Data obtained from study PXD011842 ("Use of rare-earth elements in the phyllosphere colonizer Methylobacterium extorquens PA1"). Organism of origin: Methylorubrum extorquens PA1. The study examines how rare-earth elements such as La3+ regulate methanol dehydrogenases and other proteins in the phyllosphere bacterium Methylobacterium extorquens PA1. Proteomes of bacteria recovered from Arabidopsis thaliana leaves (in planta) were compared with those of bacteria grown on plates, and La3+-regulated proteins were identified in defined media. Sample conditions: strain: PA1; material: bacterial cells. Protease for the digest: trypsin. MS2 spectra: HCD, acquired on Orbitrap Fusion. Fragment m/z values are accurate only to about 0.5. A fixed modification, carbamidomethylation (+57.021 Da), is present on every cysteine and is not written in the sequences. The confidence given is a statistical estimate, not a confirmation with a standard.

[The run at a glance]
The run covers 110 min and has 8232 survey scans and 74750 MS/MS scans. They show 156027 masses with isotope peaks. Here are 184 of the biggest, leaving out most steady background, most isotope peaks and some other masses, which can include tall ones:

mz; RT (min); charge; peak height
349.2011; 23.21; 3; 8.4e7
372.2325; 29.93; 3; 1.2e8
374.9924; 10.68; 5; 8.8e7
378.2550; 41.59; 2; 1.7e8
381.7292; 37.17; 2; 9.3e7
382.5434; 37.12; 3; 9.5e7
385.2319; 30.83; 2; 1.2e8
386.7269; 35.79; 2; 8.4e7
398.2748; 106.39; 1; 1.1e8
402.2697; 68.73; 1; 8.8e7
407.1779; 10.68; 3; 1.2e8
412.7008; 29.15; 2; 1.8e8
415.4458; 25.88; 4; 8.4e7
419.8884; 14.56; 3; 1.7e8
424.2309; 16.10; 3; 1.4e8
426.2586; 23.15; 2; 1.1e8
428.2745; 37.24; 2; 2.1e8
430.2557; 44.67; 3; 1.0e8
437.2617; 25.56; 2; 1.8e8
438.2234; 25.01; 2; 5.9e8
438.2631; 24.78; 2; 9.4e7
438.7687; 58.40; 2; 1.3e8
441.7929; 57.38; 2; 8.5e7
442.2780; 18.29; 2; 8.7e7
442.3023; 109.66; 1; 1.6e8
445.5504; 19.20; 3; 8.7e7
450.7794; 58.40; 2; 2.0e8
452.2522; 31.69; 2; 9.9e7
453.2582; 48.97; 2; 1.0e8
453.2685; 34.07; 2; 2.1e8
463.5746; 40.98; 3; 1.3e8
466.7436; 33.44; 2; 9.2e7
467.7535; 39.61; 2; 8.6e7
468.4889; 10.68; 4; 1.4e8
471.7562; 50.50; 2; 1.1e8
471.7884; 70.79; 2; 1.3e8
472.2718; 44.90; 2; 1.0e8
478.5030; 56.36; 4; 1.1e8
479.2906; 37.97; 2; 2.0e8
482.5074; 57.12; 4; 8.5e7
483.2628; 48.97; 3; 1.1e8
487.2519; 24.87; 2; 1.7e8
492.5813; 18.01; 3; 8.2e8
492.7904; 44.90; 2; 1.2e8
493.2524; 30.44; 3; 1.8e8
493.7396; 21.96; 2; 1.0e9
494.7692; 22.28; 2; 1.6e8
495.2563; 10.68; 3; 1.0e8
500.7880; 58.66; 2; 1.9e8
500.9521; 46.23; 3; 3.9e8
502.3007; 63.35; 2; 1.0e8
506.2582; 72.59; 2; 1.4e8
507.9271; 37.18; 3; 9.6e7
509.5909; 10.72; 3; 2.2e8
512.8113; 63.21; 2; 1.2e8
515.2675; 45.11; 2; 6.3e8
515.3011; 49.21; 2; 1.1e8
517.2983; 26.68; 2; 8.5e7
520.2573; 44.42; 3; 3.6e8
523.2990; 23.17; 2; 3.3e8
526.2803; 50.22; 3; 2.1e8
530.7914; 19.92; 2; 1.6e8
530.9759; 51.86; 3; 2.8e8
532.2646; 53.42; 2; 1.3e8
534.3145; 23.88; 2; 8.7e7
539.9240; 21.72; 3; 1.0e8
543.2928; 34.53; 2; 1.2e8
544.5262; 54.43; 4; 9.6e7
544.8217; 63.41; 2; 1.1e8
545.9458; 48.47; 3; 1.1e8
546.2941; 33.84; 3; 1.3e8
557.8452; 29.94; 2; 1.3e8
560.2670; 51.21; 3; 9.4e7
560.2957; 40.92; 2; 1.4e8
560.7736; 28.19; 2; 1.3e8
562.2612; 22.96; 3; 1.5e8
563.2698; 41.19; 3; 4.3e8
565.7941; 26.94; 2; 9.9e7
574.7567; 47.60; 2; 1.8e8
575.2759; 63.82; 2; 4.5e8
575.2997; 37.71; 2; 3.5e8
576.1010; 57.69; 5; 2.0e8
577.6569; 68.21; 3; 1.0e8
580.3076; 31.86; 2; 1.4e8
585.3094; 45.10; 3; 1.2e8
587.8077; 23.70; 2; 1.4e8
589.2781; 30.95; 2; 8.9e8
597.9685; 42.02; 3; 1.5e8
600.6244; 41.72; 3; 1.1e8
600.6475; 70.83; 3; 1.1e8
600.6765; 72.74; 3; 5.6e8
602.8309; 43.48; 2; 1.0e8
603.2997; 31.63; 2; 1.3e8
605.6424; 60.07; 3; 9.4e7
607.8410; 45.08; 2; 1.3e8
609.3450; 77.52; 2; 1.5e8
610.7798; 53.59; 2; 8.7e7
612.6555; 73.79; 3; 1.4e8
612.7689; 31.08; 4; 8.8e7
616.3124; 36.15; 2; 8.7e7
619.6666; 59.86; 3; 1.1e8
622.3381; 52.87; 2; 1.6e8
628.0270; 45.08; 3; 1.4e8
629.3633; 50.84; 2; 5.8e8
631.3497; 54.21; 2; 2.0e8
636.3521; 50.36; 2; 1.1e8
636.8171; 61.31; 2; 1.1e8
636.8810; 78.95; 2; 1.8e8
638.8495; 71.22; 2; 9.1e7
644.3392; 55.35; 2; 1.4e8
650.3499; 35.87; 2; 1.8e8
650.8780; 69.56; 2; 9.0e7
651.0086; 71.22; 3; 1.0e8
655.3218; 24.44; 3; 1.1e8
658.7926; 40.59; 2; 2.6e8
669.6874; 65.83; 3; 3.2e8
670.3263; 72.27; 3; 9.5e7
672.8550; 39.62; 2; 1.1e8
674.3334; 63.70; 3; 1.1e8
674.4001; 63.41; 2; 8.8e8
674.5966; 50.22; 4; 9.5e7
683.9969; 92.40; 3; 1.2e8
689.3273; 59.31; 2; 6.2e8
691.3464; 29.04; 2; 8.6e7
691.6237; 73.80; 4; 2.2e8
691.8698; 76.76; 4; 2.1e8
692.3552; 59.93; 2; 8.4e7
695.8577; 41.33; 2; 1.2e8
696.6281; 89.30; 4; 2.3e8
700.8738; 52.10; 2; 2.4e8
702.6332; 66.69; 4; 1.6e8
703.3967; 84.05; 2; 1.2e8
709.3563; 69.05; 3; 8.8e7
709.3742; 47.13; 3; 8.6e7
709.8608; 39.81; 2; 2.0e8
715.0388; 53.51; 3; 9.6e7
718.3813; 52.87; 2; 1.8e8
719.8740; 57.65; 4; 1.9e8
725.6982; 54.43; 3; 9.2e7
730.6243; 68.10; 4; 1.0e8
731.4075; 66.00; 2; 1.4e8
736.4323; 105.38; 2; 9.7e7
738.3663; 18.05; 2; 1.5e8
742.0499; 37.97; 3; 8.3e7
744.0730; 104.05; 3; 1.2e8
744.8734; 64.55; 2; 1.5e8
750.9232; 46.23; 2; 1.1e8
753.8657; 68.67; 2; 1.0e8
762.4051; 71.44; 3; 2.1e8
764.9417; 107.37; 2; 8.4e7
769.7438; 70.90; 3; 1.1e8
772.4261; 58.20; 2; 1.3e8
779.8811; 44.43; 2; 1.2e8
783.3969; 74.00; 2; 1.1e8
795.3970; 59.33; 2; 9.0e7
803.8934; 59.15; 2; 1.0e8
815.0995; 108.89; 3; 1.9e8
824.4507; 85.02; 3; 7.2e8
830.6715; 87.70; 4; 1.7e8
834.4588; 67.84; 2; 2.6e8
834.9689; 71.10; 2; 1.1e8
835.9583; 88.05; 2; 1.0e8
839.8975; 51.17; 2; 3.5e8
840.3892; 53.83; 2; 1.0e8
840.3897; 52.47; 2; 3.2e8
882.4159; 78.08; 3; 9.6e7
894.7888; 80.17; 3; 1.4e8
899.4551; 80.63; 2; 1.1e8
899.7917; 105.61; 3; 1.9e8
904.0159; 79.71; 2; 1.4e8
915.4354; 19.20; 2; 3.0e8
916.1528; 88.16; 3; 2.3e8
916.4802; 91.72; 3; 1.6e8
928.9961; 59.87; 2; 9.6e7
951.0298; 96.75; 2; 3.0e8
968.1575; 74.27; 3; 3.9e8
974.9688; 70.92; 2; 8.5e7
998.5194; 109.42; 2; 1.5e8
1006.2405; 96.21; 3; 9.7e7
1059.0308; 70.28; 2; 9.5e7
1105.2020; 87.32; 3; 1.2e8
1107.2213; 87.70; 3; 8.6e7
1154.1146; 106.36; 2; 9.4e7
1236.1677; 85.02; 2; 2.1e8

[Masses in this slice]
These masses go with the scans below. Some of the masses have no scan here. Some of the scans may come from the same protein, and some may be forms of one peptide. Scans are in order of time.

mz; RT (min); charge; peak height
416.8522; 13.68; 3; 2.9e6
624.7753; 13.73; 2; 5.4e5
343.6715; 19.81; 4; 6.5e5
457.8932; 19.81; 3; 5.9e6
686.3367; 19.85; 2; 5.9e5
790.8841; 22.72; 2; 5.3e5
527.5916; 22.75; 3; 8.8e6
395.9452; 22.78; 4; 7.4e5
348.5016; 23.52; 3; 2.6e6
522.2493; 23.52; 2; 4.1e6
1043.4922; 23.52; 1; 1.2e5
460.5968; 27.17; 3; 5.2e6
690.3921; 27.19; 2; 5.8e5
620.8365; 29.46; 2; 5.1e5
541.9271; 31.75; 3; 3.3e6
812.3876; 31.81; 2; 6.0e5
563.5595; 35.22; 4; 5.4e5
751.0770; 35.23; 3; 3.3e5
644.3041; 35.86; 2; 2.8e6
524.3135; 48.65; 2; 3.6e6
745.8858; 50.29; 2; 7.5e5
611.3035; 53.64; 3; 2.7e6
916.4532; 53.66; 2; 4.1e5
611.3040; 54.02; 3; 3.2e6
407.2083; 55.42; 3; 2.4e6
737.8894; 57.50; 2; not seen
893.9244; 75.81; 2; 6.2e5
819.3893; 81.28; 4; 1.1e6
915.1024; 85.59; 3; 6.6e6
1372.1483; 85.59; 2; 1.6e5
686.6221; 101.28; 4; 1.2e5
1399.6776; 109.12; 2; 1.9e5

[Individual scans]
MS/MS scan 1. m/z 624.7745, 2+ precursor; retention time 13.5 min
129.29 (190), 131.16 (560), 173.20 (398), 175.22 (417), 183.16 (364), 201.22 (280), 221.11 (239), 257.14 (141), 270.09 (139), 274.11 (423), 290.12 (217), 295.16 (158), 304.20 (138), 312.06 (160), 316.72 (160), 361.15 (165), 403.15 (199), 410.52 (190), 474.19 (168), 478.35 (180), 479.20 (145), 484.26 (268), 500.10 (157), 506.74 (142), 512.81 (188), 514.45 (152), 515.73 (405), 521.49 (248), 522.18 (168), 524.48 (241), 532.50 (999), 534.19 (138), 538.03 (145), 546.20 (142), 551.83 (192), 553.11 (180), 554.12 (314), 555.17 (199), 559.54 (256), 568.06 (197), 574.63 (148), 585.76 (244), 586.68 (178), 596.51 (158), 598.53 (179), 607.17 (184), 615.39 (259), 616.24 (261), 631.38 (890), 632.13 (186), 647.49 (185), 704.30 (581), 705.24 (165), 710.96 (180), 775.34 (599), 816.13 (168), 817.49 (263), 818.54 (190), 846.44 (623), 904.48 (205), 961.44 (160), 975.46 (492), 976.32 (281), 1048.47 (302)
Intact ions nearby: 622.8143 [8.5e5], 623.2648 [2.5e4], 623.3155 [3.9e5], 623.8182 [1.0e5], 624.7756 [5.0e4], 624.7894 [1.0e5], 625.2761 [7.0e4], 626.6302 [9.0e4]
Ions assigned: 175.22 y1; 274.11 b2; 290.12 y2; 403.15 b3; 474.19 b4; 484.26 y4; 704.30 y6; 705.24 y6 M+1; 775.34 y7; 846.44 y8; 975.46 y9; 976.32 y9 M+1
Match: LCEAAGYGHDR, firm

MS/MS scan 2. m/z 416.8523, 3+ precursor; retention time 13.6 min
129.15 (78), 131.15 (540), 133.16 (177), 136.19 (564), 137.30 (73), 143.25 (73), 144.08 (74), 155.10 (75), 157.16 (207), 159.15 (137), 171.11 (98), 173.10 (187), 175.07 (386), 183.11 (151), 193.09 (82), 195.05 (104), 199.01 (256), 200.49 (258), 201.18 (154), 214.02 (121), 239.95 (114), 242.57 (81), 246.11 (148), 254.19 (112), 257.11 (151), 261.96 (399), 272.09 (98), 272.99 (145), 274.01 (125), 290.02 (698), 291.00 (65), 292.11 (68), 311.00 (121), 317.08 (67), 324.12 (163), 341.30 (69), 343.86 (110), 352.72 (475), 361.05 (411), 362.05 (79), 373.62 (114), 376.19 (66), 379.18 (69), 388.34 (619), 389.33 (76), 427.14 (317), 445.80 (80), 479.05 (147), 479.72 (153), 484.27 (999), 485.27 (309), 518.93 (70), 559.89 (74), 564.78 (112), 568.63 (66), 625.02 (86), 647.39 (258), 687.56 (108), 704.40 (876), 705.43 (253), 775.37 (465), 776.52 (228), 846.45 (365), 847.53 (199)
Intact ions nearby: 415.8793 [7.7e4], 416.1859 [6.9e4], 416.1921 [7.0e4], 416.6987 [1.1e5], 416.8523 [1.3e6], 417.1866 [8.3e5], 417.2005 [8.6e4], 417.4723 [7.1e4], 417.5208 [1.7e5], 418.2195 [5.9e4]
Same neutral mass as scan 1, at another charge and at about the same time. Shared peaks include that scan's y1, y2, y4, y6, y7 and y8.
Ions assigned: 136.19 imm Y; 157.16 y1-H2O; 175.07 y1; 246.11 a2; 272.09 y2-H2O; 290.02 y2; 324.12 y5^2; 343.86 y6-H2O^2; 352.72 y6^2; 388.34 y7^2; 427.14 y3; 484.27 y4; 485.27 y4 M+1; 568.63 y10^2; 647.39 y5; 704.40 y6; 705.43 y6 M+1; 775.37 y7; 776.52 y7 M+1; 846.45 y8; 847.53 y8 M+1
Match: LCEAAGYGHDR, firm

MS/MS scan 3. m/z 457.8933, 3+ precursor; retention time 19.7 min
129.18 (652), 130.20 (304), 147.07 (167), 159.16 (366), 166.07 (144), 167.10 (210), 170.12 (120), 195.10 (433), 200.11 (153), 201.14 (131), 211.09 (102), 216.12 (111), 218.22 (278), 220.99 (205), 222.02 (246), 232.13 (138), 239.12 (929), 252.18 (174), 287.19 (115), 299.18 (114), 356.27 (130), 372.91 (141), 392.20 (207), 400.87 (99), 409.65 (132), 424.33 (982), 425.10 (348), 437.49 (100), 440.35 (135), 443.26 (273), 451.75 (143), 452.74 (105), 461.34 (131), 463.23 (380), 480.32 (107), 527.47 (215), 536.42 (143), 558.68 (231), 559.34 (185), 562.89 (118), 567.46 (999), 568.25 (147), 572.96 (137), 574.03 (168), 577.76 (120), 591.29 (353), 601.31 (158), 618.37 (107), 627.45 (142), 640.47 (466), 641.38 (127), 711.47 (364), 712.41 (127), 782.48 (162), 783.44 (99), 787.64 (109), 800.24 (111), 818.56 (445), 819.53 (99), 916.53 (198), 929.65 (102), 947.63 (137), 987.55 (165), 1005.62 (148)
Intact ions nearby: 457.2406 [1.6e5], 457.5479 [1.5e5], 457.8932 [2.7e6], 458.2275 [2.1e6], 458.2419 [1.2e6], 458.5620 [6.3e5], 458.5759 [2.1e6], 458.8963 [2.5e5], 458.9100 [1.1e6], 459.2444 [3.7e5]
Ions assigned: 129.18 y1-H2O; 147.07 y1; 159.16 imm W; 200.11 y2-H2O; 211.09 a2; 218.22 y2; 239.12 b2; 409.65 y7^2 or b10^3; 424.33 y10^3; 567.46 y9^2; 577.76 b9^2; 618.37 y5; 818.56 y7; 819.53 y7 M+1; 947.63 y8
Match: THWESLDREAK, firm

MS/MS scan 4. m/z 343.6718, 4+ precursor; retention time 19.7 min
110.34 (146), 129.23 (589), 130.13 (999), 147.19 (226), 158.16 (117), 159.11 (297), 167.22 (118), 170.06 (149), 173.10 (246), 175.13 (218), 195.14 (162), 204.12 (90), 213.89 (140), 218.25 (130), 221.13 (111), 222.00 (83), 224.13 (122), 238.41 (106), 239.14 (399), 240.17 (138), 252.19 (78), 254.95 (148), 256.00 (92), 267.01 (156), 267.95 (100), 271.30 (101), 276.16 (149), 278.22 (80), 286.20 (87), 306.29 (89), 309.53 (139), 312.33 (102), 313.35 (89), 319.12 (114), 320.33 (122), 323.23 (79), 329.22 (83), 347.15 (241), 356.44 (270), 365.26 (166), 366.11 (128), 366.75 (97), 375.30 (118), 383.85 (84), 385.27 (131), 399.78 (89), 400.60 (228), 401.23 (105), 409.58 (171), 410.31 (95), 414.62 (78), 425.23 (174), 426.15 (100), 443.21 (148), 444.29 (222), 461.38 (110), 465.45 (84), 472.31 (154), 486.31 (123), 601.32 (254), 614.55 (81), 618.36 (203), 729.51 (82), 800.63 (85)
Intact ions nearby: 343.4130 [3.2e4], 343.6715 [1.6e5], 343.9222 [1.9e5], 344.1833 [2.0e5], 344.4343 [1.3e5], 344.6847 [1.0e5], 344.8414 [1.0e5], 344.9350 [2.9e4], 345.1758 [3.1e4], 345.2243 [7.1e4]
The same neutral mass as scan 3, at another charge and at about the same time. Shared peaks include that scan's b2, y1, y2 and y5.
Ions assigned: 129.23 y1-H2O; 130.13 y1-NH3; 147.19 y1; 159.11 imm W; 218.25 y2; 221.13 b2-H2O; 239.14 b2; 252.19 y4^2; 329.22 y3-H2O; 347.15 y3; 425.23 b3; 486.31 y4-NH3; 618.36 y5
Match: THWESLDREAK, firm

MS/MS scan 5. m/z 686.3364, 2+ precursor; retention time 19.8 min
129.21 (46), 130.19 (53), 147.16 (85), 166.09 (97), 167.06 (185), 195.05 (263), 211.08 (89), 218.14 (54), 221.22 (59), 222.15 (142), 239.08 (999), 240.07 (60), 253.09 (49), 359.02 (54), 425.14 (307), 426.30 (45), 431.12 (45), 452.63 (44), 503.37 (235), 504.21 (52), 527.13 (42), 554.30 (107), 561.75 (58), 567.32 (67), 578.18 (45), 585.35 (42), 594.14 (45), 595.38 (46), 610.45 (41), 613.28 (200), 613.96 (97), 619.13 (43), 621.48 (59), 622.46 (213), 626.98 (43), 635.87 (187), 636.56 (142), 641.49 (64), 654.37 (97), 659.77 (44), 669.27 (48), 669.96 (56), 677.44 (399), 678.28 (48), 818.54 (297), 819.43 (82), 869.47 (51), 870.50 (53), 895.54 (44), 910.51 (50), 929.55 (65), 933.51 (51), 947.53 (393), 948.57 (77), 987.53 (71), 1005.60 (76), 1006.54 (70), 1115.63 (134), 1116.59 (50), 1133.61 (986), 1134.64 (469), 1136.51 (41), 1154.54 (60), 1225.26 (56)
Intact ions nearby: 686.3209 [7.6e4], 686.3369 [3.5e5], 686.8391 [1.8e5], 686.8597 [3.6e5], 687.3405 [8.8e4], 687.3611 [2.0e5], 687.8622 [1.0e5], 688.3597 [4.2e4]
The same neutral mass as scan 4, in a different charge state and at about the same time. The peaks in common include scan 4's b2, b3, y1 and y2.
Ions assigned: 129.21 y1-H2O; 130.19 y1-NH3; 147.16 y1; 211.08 a2; 218.14 y2; 221.22 b2-H2O; 222.15 b2-NH3; 239.08 b2; 425.14 b3; 426.30 b3 M+1; 503.37 y4; 504.21 y4 M+1; 554.30 b4; 567.32 y9^2; 613.28 a5 or b10^2; 635.87 y10^2; 677.44 parent-H2O^2; 818.54 y7; 819.43 y7 M+1; 869.47 b7; 929.55 y8-H2O; 947.53 y8; 948.57 y8 M+1; 1115.63 y9-H2O; 1133.61 y9; 1134.64 y9 M+1; 1136.51 b9-H2O; 1154.54 b9
Match: THWESLDREAK, firm

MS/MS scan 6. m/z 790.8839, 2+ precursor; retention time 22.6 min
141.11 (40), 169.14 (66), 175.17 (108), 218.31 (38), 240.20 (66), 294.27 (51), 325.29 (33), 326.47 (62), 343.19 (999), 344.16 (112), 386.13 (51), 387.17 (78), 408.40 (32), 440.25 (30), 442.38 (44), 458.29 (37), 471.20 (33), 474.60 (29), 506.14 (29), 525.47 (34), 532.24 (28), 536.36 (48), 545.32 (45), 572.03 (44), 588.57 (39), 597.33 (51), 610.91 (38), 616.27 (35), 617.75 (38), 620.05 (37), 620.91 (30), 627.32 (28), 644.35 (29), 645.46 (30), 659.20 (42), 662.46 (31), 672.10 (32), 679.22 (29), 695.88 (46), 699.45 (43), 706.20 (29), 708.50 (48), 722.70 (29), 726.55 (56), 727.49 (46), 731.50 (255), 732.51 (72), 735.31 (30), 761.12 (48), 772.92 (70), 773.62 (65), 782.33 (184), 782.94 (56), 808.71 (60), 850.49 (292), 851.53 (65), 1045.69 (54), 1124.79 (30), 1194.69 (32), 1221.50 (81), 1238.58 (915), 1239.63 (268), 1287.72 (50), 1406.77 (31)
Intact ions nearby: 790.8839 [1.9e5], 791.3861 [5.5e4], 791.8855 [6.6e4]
Ions assigned: 175.17 y1; 294.27 b2; 325.29 y3-H2O; 343.19 y3; 440.25 y4-H2O; 458.29 y4; 536.36 b4; 644.35 y11^2; 731.50 y6; 732.51 y6 M+1; 850.49 b7; 851.53 b7 M+1; 1045.69 y9; 1221.50 b10-NH3; 1238.58 b10; 1239.63 b10 M+1; 1287.72 y11; 1406.77 b12
Match: HRLEQADICDPAR, firm

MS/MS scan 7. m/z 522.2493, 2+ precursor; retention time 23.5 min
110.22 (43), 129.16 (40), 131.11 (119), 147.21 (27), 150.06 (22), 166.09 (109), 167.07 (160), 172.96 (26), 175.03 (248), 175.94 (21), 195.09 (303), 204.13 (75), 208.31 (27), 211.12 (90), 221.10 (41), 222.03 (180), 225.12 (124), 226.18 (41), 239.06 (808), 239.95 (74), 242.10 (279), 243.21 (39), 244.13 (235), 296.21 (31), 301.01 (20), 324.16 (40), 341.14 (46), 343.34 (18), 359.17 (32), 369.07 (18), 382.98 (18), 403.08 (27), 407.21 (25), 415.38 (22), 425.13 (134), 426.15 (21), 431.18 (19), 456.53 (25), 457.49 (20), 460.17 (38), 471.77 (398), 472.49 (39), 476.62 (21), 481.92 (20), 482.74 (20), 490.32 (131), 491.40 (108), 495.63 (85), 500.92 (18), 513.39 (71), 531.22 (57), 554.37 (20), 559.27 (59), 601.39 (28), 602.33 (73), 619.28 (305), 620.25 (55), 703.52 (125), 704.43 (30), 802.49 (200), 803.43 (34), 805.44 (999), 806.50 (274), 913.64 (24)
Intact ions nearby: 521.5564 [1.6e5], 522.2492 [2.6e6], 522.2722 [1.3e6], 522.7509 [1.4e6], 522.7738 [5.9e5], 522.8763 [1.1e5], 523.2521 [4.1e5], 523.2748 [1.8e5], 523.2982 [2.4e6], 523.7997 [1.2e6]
Relative to scan 3, the neutral mass is about 328.17 Da lighter. Recurring here: scan 3's b2. Shifted by that mass: scan 3's y7 to 490.32 (y4 here), y8 to 619.28 (y5 here).
Ions assigned: 175.03 y1; 211.12 a2; 221.10 b2-H2O; 222.03 b2-NH3; 239.06 b2; 407.21 b3-H2O; 425.13 b3; 426.15 b3 M+1; 471.77 y7^2; 490.32 y4; 602.33 y5-NH3; 619.28 y5; 620.25 y5 M+1; 805.44 y6; 806.50 y6 M+1
Match: THWESLDR, firm

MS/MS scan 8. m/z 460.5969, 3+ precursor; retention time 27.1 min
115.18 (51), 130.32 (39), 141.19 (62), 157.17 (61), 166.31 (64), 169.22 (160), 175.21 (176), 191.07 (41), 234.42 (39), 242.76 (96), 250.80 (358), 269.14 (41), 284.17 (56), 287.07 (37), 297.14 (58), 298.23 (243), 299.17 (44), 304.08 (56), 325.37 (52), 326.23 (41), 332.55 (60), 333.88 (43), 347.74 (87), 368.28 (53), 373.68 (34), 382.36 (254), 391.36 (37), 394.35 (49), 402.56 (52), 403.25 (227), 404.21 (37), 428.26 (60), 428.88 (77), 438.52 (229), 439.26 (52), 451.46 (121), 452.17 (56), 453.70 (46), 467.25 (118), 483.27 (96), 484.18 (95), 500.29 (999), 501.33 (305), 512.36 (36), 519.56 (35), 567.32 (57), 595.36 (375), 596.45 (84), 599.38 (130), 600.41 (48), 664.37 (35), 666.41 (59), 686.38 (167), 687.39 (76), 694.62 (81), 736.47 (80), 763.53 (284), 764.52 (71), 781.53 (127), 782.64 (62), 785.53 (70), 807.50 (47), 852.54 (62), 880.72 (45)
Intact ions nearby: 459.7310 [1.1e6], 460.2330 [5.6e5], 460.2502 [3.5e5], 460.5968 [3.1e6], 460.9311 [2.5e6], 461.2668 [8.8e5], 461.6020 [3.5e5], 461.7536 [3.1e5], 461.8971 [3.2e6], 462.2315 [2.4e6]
Ions assigned: 115.18 a2; 157.17 y1-H2O; 175.21 y1; 250.80 y4^2; 298.23 b6^2; 347.74 b7^2; 368.28 a4; 382.36 b8-H2O^2; 391.36 b8^2; 403.25 y3; 404.21 y3 M+1; 467.25 b5; 483.27 y4-NH3; 500.29 y4; 501.33 y4 M+1; 595.36 b6; 596.45 b6 M+1; 599.38 y5; 600.41 y5 M+1; 686.38 y6; 687.39 y6 M+1; 763.53 b8-H2O; 764.52 b8-H2O M+1; 781.53 b8; 782.64 b8 M+1; 785.53 y7
Match: AARPAQVSVPVER, firm

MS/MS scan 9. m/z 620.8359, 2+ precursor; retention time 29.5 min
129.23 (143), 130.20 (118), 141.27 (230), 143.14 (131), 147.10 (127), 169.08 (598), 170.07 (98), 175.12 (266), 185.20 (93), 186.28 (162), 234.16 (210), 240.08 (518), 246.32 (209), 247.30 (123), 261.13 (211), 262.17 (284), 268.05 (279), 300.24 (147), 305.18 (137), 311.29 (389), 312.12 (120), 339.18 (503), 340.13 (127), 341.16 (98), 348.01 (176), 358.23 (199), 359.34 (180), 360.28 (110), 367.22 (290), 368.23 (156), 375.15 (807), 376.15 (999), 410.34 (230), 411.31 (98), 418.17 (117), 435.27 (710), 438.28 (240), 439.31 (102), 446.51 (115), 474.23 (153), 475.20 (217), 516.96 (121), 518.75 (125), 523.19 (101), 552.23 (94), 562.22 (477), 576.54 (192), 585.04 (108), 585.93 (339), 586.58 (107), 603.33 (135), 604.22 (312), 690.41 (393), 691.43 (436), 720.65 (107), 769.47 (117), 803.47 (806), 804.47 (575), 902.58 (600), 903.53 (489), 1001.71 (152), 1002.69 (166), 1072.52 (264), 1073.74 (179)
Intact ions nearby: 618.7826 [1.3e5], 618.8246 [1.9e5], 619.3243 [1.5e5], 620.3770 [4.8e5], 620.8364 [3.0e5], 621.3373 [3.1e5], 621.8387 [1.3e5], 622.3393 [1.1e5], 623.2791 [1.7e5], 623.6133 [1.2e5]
Ions assigned: 169.08 b2; 175.12 y1; 240.08 b3; 339.18 b4; 410.34 a5; 418.17 y3; 438.28 b5; 562.22 y5; 690.41 y6; 803.47 y7; 902.58 y8; 1072.52 y10
Match: APAVVIQGSNER, firm

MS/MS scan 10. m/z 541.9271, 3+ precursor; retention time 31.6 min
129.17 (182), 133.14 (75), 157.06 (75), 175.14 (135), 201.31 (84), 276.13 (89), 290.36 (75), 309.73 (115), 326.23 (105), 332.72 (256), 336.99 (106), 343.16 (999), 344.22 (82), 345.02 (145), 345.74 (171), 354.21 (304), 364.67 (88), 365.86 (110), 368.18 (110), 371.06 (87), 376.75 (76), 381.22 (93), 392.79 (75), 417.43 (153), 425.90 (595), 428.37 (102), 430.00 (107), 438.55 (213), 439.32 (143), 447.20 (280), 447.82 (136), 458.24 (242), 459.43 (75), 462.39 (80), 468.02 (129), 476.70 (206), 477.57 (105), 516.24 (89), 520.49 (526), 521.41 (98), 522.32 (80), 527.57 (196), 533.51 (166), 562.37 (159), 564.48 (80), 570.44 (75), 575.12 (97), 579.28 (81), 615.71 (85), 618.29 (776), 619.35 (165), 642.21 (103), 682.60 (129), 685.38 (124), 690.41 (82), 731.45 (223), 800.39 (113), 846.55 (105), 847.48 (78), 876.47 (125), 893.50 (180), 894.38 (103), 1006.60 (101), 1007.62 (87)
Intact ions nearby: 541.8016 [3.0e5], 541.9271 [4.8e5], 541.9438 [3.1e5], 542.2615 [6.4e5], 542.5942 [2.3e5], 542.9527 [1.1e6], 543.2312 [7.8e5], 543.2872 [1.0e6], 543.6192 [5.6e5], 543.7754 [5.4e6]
Against scan 6, the neutral mass is about 43.01 Da heavier. Recurring here: scan 6's y1, y3, y4 and y6. Moved by the same mass: that scan's b4 to 579.28, b7 to 893.50.
Ions assigned: 157.06 y1-H2O; 175.14 y1; 290.36 b4^2; 309.73 y5^2; 326.23 y3-NH3; 343.16 y3; 354.21 b5^2; 447.20 b7^2; 458.24 y4; 579.28 b4; 618.29 y5; 619.35 y5 M+1; 731.45 y6; 893.50 b7; 894.38 b7 M+1; 1006.60 b8
Match: (carb)-HRLEQADICDPAR, fair

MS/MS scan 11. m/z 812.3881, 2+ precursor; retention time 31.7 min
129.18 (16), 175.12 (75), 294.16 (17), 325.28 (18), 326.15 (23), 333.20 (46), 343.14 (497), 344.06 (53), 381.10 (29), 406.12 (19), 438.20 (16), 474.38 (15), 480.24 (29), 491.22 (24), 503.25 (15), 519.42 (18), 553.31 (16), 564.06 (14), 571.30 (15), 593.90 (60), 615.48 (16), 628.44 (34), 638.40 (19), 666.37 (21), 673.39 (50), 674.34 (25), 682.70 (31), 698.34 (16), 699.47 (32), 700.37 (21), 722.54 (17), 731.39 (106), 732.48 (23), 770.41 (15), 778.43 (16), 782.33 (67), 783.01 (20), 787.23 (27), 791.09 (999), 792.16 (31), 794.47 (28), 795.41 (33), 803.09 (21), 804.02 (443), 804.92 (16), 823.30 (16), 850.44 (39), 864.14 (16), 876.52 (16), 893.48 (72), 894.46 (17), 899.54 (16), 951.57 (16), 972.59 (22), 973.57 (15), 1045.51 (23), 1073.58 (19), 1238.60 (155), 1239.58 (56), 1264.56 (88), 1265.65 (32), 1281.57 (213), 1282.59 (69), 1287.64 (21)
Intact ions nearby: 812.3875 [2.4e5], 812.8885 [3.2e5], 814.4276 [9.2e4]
Compared with scan 6, the neutral mass is about 43.01 Da heavier. Recurring here: that scan's y1, y3, y6, y9 and y11. Shifted by that mass: scan 6's b7 to 893.48, b10 to 1281.57.
Ions assigned: 175.12 y1; 326.15 y3-NH3; 343.14 y3; 731.39 y6; 732.48 y6 M+1; 778.43 b6; 893.48 b7; 894.46 b7 M+1; 1045.51 y9; 1264.56 b10-NH3; 1265.65 b10-NH3 M+1; 1281.57 b10; 1282.59 b10 M+1; 1287.64 y11
Match: (carb)-HRLEQADICDPAR, tentative

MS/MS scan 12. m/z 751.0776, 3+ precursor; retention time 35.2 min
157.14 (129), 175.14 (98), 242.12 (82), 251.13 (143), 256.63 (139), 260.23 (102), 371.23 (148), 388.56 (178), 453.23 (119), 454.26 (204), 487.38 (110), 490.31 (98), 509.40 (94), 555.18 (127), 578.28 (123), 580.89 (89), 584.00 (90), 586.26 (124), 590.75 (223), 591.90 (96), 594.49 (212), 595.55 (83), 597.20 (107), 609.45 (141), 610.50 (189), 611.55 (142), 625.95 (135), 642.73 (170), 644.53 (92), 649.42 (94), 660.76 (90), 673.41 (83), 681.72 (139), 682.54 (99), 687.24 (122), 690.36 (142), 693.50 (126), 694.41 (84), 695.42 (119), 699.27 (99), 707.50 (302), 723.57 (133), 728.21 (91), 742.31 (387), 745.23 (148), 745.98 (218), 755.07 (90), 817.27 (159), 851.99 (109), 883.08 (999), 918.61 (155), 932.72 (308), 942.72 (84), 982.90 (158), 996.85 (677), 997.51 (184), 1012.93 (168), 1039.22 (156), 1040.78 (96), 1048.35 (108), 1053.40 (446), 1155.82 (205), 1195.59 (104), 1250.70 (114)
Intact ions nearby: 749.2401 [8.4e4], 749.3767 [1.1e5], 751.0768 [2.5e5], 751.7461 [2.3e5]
Ions assigned: 260.23 y2; 371.23 y3-NH3; 487.38 y4; 490.31 b10^2; 594.49 b6; 595.55 b6 M+1; 673.41 y6; 707.50 b7; 883.08 b17^2; 932.72 b18^2; 996.85 b19^2; 1012.93 y19^2; 1048.35 y20^2; 1053.40 b20^2
Match: RAPAVVIQGSNEREAGEVQIK, firm

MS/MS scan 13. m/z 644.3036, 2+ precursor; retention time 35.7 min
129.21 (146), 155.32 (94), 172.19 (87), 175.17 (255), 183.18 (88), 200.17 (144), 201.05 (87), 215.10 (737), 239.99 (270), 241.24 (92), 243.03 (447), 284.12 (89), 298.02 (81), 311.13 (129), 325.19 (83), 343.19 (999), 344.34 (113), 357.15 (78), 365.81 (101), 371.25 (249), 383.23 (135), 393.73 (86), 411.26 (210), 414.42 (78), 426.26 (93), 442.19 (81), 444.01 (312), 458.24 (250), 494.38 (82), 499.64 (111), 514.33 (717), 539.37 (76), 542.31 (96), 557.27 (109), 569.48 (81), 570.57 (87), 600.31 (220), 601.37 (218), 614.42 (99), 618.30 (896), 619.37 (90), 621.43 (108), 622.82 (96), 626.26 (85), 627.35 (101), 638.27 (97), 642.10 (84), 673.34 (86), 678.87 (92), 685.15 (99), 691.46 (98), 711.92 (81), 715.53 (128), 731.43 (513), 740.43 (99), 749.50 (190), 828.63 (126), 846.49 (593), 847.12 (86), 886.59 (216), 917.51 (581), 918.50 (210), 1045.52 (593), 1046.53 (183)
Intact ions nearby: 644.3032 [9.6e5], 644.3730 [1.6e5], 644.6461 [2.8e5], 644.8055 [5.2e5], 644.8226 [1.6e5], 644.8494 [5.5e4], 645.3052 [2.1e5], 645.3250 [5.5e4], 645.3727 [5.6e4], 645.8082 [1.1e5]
Against scan 6, this peptide measures about 293.16 Da lighter. Shared peaks include scan 6's y1, y4, y6 and y9. Shifted by that mass: scan 6's b4 to 243.03 (b2 here), b7 to 557.27 (b5 here).
Ions assigned: 175.17 y1; 215.10 a2; 243.03 b2; 325.19 y3-H2O; 343.19 y3 or a3; 357.15 y6-H2O^2; 371.25 b3; 414.42 a4; 442.19 b4; 458.24 y4; 514.33 y9-H2O^2; 539.37 b5-H2O; 557.27 b5; 600.31 y5-H2O; 618.30 y5; 619.37 y5 M+1; 731.43 y6; 846.49 y7; 917.51 y8; 918.50 y8 M+1; 1045.52 y9; 1046.53 y9 M+1
Match: LEQADICDPAR, firm

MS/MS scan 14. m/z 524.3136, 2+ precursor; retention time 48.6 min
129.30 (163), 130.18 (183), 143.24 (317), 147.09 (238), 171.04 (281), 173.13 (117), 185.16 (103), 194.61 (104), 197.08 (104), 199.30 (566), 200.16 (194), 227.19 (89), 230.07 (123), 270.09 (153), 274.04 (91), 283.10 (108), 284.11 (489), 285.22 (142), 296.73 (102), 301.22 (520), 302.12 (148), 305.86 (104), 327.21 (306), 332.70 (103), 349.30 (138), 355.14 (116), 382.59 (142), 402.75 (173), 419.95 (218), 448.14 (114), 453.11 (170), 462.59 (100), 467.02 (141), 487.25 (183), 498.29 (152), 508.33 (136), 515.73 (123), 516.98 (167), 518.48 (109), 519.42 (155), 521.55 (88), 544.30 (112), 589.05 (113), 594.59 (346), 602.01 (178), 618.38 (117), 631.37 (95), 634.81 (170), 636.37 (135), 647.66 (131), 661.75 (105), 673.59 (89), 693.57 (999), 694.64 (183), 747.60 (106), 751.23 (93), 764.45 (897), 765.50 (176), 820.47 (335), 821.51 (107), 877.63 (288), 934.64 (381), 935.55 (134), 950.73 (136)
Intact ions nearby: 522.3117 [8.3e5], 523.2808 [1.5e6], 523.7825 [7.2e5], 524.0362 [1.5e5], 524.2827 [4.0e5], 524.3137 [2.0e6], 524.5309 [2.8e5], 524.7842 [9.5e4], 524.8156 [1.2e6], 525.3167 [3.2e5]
Ions assigned: 143.24 a2; 147.09 y1; 171.04 b2; 284.11 b3; 327.21 y3-H2O or a4; 355.14 b4; 508.33 y4; 636.37 y5; 693.57 y6; 694.64 y6 M+1; 764.45 y7; 765.50 y7 M+1; 877.63 y8; 934.64 y9; 935.55 y9 M+1
Match: LGLAGQYVVK, firm

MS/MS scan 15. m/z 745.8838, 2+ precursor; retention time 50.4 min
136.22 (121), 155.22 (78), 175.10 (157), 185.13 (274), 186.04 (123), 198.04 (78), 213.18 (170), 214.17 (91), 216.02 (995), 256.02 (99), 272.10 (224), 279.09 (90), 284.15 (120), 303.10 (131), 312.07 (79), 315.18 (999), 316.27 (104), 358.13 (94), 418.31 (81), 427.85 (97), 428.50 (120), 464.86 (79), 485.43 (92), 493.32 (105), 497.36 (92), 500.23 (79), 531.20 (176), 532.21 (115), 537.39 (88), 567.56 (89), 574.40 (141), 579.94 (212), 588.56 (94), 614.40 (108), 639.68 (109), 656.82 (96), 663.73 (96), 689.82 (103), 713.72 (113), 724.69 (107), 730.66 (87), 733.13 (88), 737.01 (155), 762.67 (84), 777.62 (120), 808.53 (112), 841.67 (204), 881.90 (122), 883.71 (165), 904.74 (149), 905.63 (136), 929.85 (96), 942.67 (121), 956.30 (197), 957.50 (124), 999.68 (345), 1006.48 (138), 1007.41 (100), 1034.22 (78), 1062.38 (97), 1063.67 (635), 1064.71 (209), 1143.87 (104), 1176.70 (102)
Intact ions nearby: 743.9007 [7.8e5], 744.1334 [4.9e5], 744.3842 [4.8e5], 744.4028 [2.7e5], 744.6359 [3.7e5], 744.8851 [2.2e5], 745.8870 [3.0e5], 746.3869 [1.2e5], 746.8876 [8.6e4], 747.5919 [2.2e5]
Ions assigned: 175.10 y1; 198.04 b2-H2O; 216.02 b2; 303.10 y3; 315.18 b3; 418.31 y4; 485.43 b5; 531.20 y5; 737.01 parent-H2O^2; 777.62 y7; 1006.48 y9; 1007.41 y9 M+1; 1063.67 y10; 1064.71 y10 M+1; 1176.70 y11
Match: TNVIGTQVM(ox)LDGAR, firm

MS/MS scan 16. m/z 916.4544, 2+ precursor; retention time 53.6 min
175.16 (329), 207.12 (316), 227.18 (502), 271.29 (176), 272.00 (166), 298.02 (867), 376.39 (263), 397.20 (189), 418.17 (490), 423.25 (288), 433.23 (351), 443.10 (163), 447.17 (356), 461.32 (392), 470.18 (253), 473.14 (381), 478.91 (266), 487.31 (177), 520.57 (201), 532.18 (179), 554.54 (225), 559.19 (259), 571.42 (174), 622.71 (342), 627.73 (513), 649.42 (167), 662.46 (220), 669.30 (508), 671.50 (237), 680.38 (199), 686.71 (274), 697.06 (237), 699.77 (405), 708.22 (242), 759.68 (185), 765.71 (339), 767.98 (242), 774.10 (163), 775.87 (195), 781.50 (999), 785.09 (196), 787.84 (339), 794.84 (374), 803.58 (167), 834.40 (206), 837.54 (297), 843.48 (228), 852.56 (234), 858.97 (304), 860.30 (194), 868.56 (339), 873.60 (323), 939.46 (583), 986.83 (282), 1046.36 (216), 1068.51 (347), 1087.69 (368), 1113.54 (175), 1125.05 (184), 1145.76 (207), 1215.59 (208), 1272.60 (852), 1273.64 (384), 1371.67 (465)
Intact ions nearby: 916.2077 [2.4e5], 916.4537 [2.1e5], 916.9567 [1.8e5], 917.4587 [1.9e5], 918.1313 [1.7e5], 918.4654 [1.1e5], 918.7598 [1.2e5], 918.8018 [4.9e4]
Ions assigned: 175.16 y1; 227.18 b2; 418.17 y4; 461.32 b4; 470.18 y9^2; 767.98 y14^2; 781.50 y7; 803.58 y15^2; 868.56 y8; 939.46 y9; 1068.51 y10; 1215.59 y11; 1272.60 y12; 1273.64 y12 M+1; 1371.67 y13
Match: ILAYVGFEASPHEGADR, firm

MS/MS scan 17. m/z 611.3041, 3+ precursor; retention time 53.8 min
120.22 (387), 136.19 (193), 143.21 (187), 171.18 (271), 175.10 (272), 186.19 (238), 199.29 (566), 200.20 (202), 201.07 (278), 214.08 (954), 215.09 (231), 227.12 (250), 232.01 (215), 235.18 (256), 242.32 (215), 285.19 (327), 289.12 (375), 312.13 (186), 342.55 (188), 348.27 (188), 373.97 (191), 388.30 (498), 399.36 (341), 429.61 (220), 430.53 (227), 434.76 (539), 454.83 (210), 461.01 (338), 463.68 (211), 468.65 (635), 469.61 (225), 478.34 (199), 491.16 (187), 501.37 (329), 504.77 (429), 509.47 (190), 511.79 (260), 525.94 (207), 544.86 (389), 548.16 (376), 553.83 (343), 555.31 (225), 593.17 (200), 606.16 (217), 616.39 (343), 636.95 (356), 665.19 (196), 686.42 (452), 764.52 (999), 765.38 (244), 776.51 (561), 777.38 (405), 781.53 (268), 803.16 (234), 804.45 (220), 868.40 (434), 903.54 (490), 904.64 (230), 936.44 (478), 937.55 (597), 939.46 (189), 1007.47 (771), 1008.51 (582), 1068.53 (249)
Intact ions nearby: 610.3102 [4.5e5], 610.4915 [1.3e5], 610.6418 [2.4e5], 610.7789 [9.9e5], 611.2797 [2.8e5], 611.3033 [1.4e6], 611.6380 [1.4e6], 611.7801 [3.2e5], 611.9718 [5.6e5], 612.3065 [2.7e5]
Same neutral mass as scan 16, in a different charge state and at about the same time. Shared peaks include that scan's b2, y1, y7, y8, y9 and y10.
Ions assigned: 120.22 imm F; 136.19 imm Y; 175.10 y1; 199.29 a2; 227.12 b2; 434.76 y8^2; 636.95 y12^2; 686.42 y13^2; 764.52 b7; 765.38 b7 M+1; 781.53 y7; 868.40 y8; 939.46 y9; 1068.53 y10
Match: ILAYVGFEASPHEGADR, firm

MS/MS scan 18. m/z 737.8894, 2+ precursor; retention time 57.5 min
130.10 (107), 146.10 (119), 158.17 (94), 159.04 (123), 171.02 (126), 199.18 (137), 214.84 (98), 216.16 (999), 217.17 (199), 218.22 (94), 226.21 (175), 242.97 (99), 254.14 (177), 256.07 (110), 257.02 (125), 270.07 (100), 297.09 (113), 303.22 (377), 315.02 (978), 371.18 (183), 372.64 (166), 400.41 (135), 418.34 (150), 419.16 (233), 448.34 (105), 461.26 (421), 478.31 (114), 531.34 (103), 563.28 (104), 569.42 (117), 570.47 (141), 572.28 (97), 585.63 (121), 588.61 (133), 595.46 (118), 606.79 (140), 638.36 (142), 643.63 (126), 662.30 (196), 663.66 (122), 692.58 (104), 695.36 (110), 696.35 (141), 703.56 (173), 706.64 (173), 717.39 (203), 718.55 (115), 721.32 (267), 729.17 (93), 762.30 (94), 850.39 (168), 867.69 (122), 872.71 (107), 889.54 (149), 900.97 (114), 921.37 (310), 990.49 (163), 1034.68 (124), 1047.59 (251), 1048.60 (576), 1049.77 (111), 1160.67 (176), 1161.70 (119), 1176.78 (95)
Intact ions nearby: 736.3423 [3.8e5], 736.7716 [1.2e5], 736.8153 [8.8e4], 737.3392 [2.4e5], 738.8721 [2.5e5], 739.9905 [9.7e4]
Against scan 15, the neutral mass is about 15.99 Da lighter. Recurring here: that scan's b2, y3, y4 and y5. Shifted by that mass: scan 15's y9 to 990.49, y10 to 1047.59, y11 to 1160.67.
Ions assigned: 158.17 y1-NH3; 199.18 b2-NH3; 216.16 b2; 303.22 y3; 400.41 a4; 418.34 y4; 531.34 y5; 569.42 b6-NH3; 662.30 y6; 696.35 b7-H2O; 729.17 parent-H2O^2; 889.54 y8; 990.49 y9; 1047.59 y10; 1160.67 y11; 1161.70 y11 M+1
Match: TNVIGTQVMLDGAR, firm

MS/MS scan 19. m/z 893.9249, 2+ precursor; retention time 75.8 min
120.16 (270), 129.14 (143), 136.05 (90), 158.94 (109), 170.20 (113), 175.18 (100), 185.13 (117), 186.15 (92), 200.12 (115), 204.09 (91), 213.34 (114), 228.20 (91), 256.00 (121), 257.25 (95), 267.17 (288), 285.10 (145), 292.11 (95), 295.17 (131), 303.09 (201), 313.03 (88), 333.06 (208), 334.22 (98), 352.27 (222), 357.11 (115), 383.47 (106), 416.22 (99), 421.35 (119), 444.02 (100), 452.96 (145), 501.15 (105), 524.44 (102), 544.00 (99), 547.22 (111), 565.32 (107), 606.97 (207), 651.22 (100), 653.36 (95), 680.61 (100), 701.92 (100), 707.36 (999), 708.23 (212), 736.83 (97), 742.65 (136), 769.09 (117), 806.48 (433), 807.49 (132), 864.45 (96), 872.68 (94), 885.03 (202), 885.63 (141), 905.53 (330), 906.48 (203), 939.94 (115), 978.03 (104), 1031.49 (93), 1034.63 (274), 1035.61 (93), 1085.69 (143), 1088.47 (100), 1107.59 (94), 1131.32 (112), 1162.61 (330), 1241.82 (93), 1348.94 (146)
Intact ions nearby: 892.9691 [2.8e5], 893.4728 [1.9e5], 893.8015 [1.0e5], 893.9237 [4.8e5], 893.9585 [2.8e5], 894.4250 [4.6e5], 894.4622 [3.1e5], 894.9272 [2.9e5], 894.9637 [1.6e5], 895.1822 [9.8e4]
Ions assigned: 175.18 y1; 267.17 a2; 295.17 b2; 352.27 b3; 707.36 y7; 708.23 y7 M+1; 806.48 y8; 807.49 y8 M+1; 864.45 b7-H2O; 885.03 parent-H2O^2; 905.53 y9; 906.48 y9 M+1; 1034.63 y10; 1035.61 y10 M+1; 1162.61 y11
Match: FFGSWQEVVGTSETGR, firm

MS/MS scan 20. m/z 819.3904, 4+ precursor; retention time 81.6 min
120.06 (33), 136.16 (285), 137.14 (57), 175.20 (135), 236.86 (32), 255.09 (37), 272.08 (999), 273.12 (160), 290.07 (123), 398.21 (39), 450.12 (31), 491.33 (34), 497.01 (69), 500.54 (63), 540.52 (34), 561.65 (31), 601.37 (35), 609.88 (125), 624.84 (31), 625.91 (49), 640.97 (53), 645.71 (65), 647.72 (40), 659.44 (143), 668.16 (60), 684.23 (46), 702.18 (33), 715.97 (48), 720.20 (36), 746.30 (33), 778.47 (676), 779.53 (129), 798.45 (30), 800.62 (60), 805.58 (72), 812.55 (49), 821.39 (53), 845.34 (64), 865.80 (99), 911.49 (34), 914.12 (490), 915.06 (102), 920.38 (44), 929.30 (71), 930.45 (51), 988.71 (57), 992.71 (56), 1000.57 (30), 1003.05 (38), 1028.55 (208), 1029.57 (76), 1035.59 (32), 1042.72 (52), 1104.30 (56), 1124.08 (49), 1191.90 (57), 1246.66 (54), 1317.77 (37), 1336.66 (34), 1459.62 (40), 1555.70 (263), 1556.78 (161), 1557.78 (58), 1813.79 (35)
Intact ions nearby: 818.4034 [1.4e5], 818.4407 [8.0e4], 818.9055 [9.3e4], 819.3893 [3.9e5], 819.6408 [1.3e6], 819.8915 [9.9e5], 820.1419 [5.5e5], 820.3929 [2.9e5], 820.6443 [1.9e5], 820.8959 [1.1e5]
Ions assigned: 136.16 imm Y; 175.20 y1; 255.09 y2-NH3; 272.08 y2; 398.21 b3; 609.88 y15^3; 624.84 b11^2; 659.44 b12-H2O^2; 865.80 y14^2; 911.49 b8-H2O; 914.12 y15^2; 929.30 b8; 930.45 b8 M+1; 988.71 b18^2; 1028.55 b9; 1029.57 b9 M+1; 1042.72 y18^2; 1124.08 y19^2; 1555.70 y27-NH3^2 or y27-H2O^2
Match: FLHVSTDEVYGSLPPDAFFTEESRYDPR, firm

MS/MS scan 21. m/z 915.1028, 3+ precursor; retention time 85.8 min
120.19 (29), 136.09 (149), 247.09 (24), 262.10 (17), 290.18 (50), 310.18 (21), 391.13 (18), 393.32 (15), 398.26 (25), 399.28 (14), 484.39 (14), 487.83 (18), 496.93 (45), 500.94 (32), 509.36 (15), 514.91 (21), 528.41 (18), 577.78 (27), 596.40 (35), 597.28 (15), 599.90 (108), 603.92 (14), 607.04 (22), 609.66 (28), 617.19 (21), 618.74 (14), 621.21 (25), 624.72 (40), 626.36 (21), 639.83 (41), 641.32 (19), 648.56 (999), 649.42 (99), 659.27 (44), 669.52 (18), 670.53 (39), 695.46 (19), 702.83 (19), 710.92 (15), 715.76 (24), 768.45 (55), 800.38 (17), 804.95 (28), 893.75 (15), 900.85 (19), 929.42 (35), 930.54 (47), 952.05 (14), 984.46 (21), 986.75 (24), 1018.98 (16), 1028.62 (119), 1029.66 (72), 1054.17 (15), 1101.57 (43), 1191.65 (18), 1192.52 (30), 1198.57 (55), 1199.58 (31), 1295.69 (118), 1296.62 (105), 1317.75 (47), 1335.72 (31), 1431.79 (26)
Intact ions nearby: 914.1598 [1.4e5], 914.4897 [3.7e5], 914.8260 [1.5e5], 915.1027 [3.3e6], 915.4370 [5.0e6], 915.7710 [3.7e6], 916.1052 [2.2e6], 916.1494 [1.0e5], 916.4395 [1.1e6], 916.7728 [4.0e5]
Against scan 20, this peptide measures about 531.25 Da lighter. The peaks in common include that scan's b3, b8 and b9. Shifted by that mass, divided by the ion's charge: that scan's y14^2 to 599.90 (y10^2 here), y15^2 to 648.56 (y11^2 here).
Ions assigned: 136.09 imm Y; 398.26 b3; 514.91 b9^2; 596.40 b10^2; 599.90 y10^2; 648.56 y11^2; 768.45 y6; 929.42 b8; 1028.62 b9; 1029.66 b9 M+1; 1101.57 y9; 1191.65 b10; 1198.57 y10; 1199.58 y10 M+1; 1295.69 y11; 1296.62 y11 M+1; 1317.75 b12-H2O; 1335.72 b12
Match: FLHVSTDEVYGSLPPDAFFTEESR, firm

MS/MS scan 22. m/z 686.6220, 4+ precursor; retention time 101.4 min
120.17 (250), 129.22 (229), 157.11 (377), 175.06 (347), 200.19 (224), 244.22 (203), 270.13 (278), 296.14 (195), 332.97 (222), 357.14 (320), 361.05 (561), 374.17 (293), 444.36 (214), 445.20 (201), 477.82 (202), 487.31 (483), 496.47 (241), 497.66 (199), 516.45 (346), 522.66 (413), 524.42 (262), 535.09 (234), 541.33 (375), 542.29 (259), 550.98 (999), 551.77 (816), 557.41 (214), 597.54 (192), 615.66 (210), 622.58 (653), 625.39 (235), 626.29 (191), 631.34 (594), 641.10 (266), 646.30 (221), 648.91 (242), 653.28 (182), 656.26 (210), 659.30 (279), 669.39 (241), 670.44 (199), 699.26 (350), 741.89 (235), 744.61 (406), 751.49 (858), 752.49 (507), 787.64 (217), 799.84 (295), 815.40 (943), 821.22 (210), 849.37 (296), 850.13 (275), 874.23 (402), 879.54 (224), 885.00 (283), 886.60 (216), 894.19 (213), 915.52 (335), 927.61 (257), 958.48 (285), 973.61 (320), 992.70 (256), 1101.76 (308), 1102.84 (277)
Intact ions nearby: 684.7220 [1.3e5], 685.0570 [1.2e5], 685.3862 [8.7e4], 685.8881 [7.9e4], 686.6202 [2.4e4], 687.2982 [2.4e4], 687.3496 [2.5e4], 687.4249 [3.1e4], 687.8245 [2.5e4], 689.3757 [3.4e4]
Ions assigned: no assignments
Match: unknown

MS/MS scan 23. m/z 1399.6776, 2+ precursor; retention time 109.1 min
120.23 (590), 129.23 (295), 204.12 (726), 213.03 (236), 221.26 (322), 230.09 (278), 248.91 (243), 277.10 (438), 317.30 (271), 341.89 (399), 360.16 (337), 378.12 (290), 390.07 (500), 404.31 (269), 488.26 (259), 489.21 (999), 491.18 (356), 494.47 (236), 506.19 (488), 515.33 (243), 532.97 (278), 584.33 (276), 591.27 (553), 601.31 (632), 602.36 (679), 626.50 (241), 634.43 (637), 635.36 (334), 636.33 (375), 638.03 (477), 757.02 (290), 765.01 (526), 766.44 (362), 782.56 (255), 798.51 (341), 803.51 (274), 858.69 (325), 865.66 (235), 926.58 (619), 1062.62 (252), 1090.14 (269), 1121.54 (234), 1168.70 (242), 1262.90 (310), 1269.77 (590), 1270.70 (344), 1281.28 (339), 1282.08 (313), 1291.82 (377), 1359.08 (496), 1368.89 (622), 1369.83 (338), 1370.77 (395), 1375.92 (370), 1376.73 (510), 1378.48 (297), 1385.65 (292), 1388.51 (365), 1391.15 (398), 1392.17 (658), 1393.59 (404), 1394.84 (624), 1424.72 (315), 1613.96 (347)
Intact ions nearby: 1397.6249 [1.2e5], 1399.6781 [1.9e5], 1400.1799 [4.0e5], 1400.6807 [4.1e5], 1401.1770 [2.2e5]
Ions assigned: 120.23 imm F; 129.23 y1-H2O; 204.12 y2; 213.03 b2-NH3; 230.09 b2; 317.30 y3; 360.16 b3-NH3; 404.31 y4; 488.26 b4-H2O; 489.21 b4-NH3; 506.19 b4; 515.33 y5-H2O; 601.31 b5-H2O; 602.36 b5-NH3; 634.43 y6; 635.36 y6 M+1; 782.56 b6; 926.58 y8; 1168.70 b10-H2O; 1269.77 y11; 1270.70 y11 M+1; 1370.77 y12; 1391.15 parent-H2O^2
Match: QTFELYGFEALETPFVEYTESLGK, firm

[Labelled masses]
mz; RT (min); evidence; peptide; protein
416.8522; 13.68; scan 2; LCEAAGYGHDR; hisS
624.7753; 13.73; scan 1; LCEAAGYGHDR; hisS
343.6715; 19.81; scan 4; THWESLDREAK; rffG
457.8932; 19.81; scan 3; THWESLDREAK; rffG
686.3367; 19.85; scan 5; THWESLDREAK; rffG
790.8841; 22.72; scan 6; HRLEQADICDPAR; rffG
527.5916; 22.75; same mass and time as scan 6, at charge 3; HRLEQADICDPAR; rffG
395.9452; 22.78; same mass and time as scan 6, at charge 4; HRLEQADICDPAR; rffG
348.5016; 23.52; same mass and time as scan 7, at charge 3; THWESLDR; rffG
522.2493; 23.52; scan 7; THWESLDR; rffG
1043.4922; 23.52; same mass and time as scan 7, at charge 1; THWESLDR; rffG
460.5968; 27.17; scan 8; AARPAQVSVPVER; hisS
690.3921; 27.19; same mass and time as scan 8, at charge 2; AARPAQVSVPVER; hisS
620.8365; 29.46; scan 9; APAVVIQGSNER; hisS
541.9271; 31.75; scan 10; (carb)-HRLEQADICDPAR (uncertain); rffG, if the peptide is right
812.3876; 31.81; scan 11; (carb)-HRLEQADICDPAR (uncertain); rffG, if the peptide is right
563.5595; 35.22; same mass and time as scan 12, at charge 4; RAPAVVIQGSNEREAGEVQIK; hisS
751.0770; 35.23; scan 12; RAPAVVIQGSNEREAGEVQIK; hisS
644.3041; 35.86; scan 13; LEQADICDPAR; rffG
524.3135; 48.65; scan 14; LGLAGQYVVK; hisS
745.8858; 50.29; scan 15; TNVIGTQVM(ox)LDGAR; rffG
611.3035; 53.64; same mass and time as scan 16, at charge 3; ILAYVGFEASPHEGADR; hisS
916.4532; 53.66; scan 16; ILAYVGFEASPHEGADR; hisS
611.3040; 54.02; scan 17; ILAYVGFEASPHEGADR; hisS
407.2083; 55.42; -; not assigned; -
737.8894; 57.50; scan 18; TNVIGTQVMLDGAR; rffG
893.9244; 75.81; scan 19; FFGSWQEVVGTSETGR; hisS
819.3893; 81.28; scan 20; FLHVSTDEVYGSLPPDAFFTEESRYDPR; rffG
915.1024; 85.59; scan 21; FLHVSTDEVYGSLPPDAFFTEESR; rffG
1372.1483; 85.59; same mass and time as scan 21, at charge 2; FLHVSTDEVYGSLPPDAFFTEESR; rffG
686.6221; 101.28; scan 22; not assigned; -
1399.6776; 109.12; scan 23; QTFELYGFEALETPFVEYTESLGK; hisS

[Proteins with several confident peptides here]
- Scans 1, 2, 8, 9, 12, 14, 16, 17, 19 and 23: 8 peptides of Histidine--tRNA ligase (hisS, A0AAX3WJ73, Methylorubrum extorquens). These scans cover residues 35-58, 158-167, 239-255, 262-277, 289-299, 437-457 and 477-489 of its 503 residues.
- Scans 3, 4, 5, 6, 7, 13, 15, 18, 20 and 21: 7 peptides of dTDP-glucose 4,6-dehydratase (rffG, A0A2N9ARY7, Methylorubrum extorquens). These scans cover residues 52-64, 99-123 and 128-155 of its 352 residues. Scans 10 and 11 may belong here too.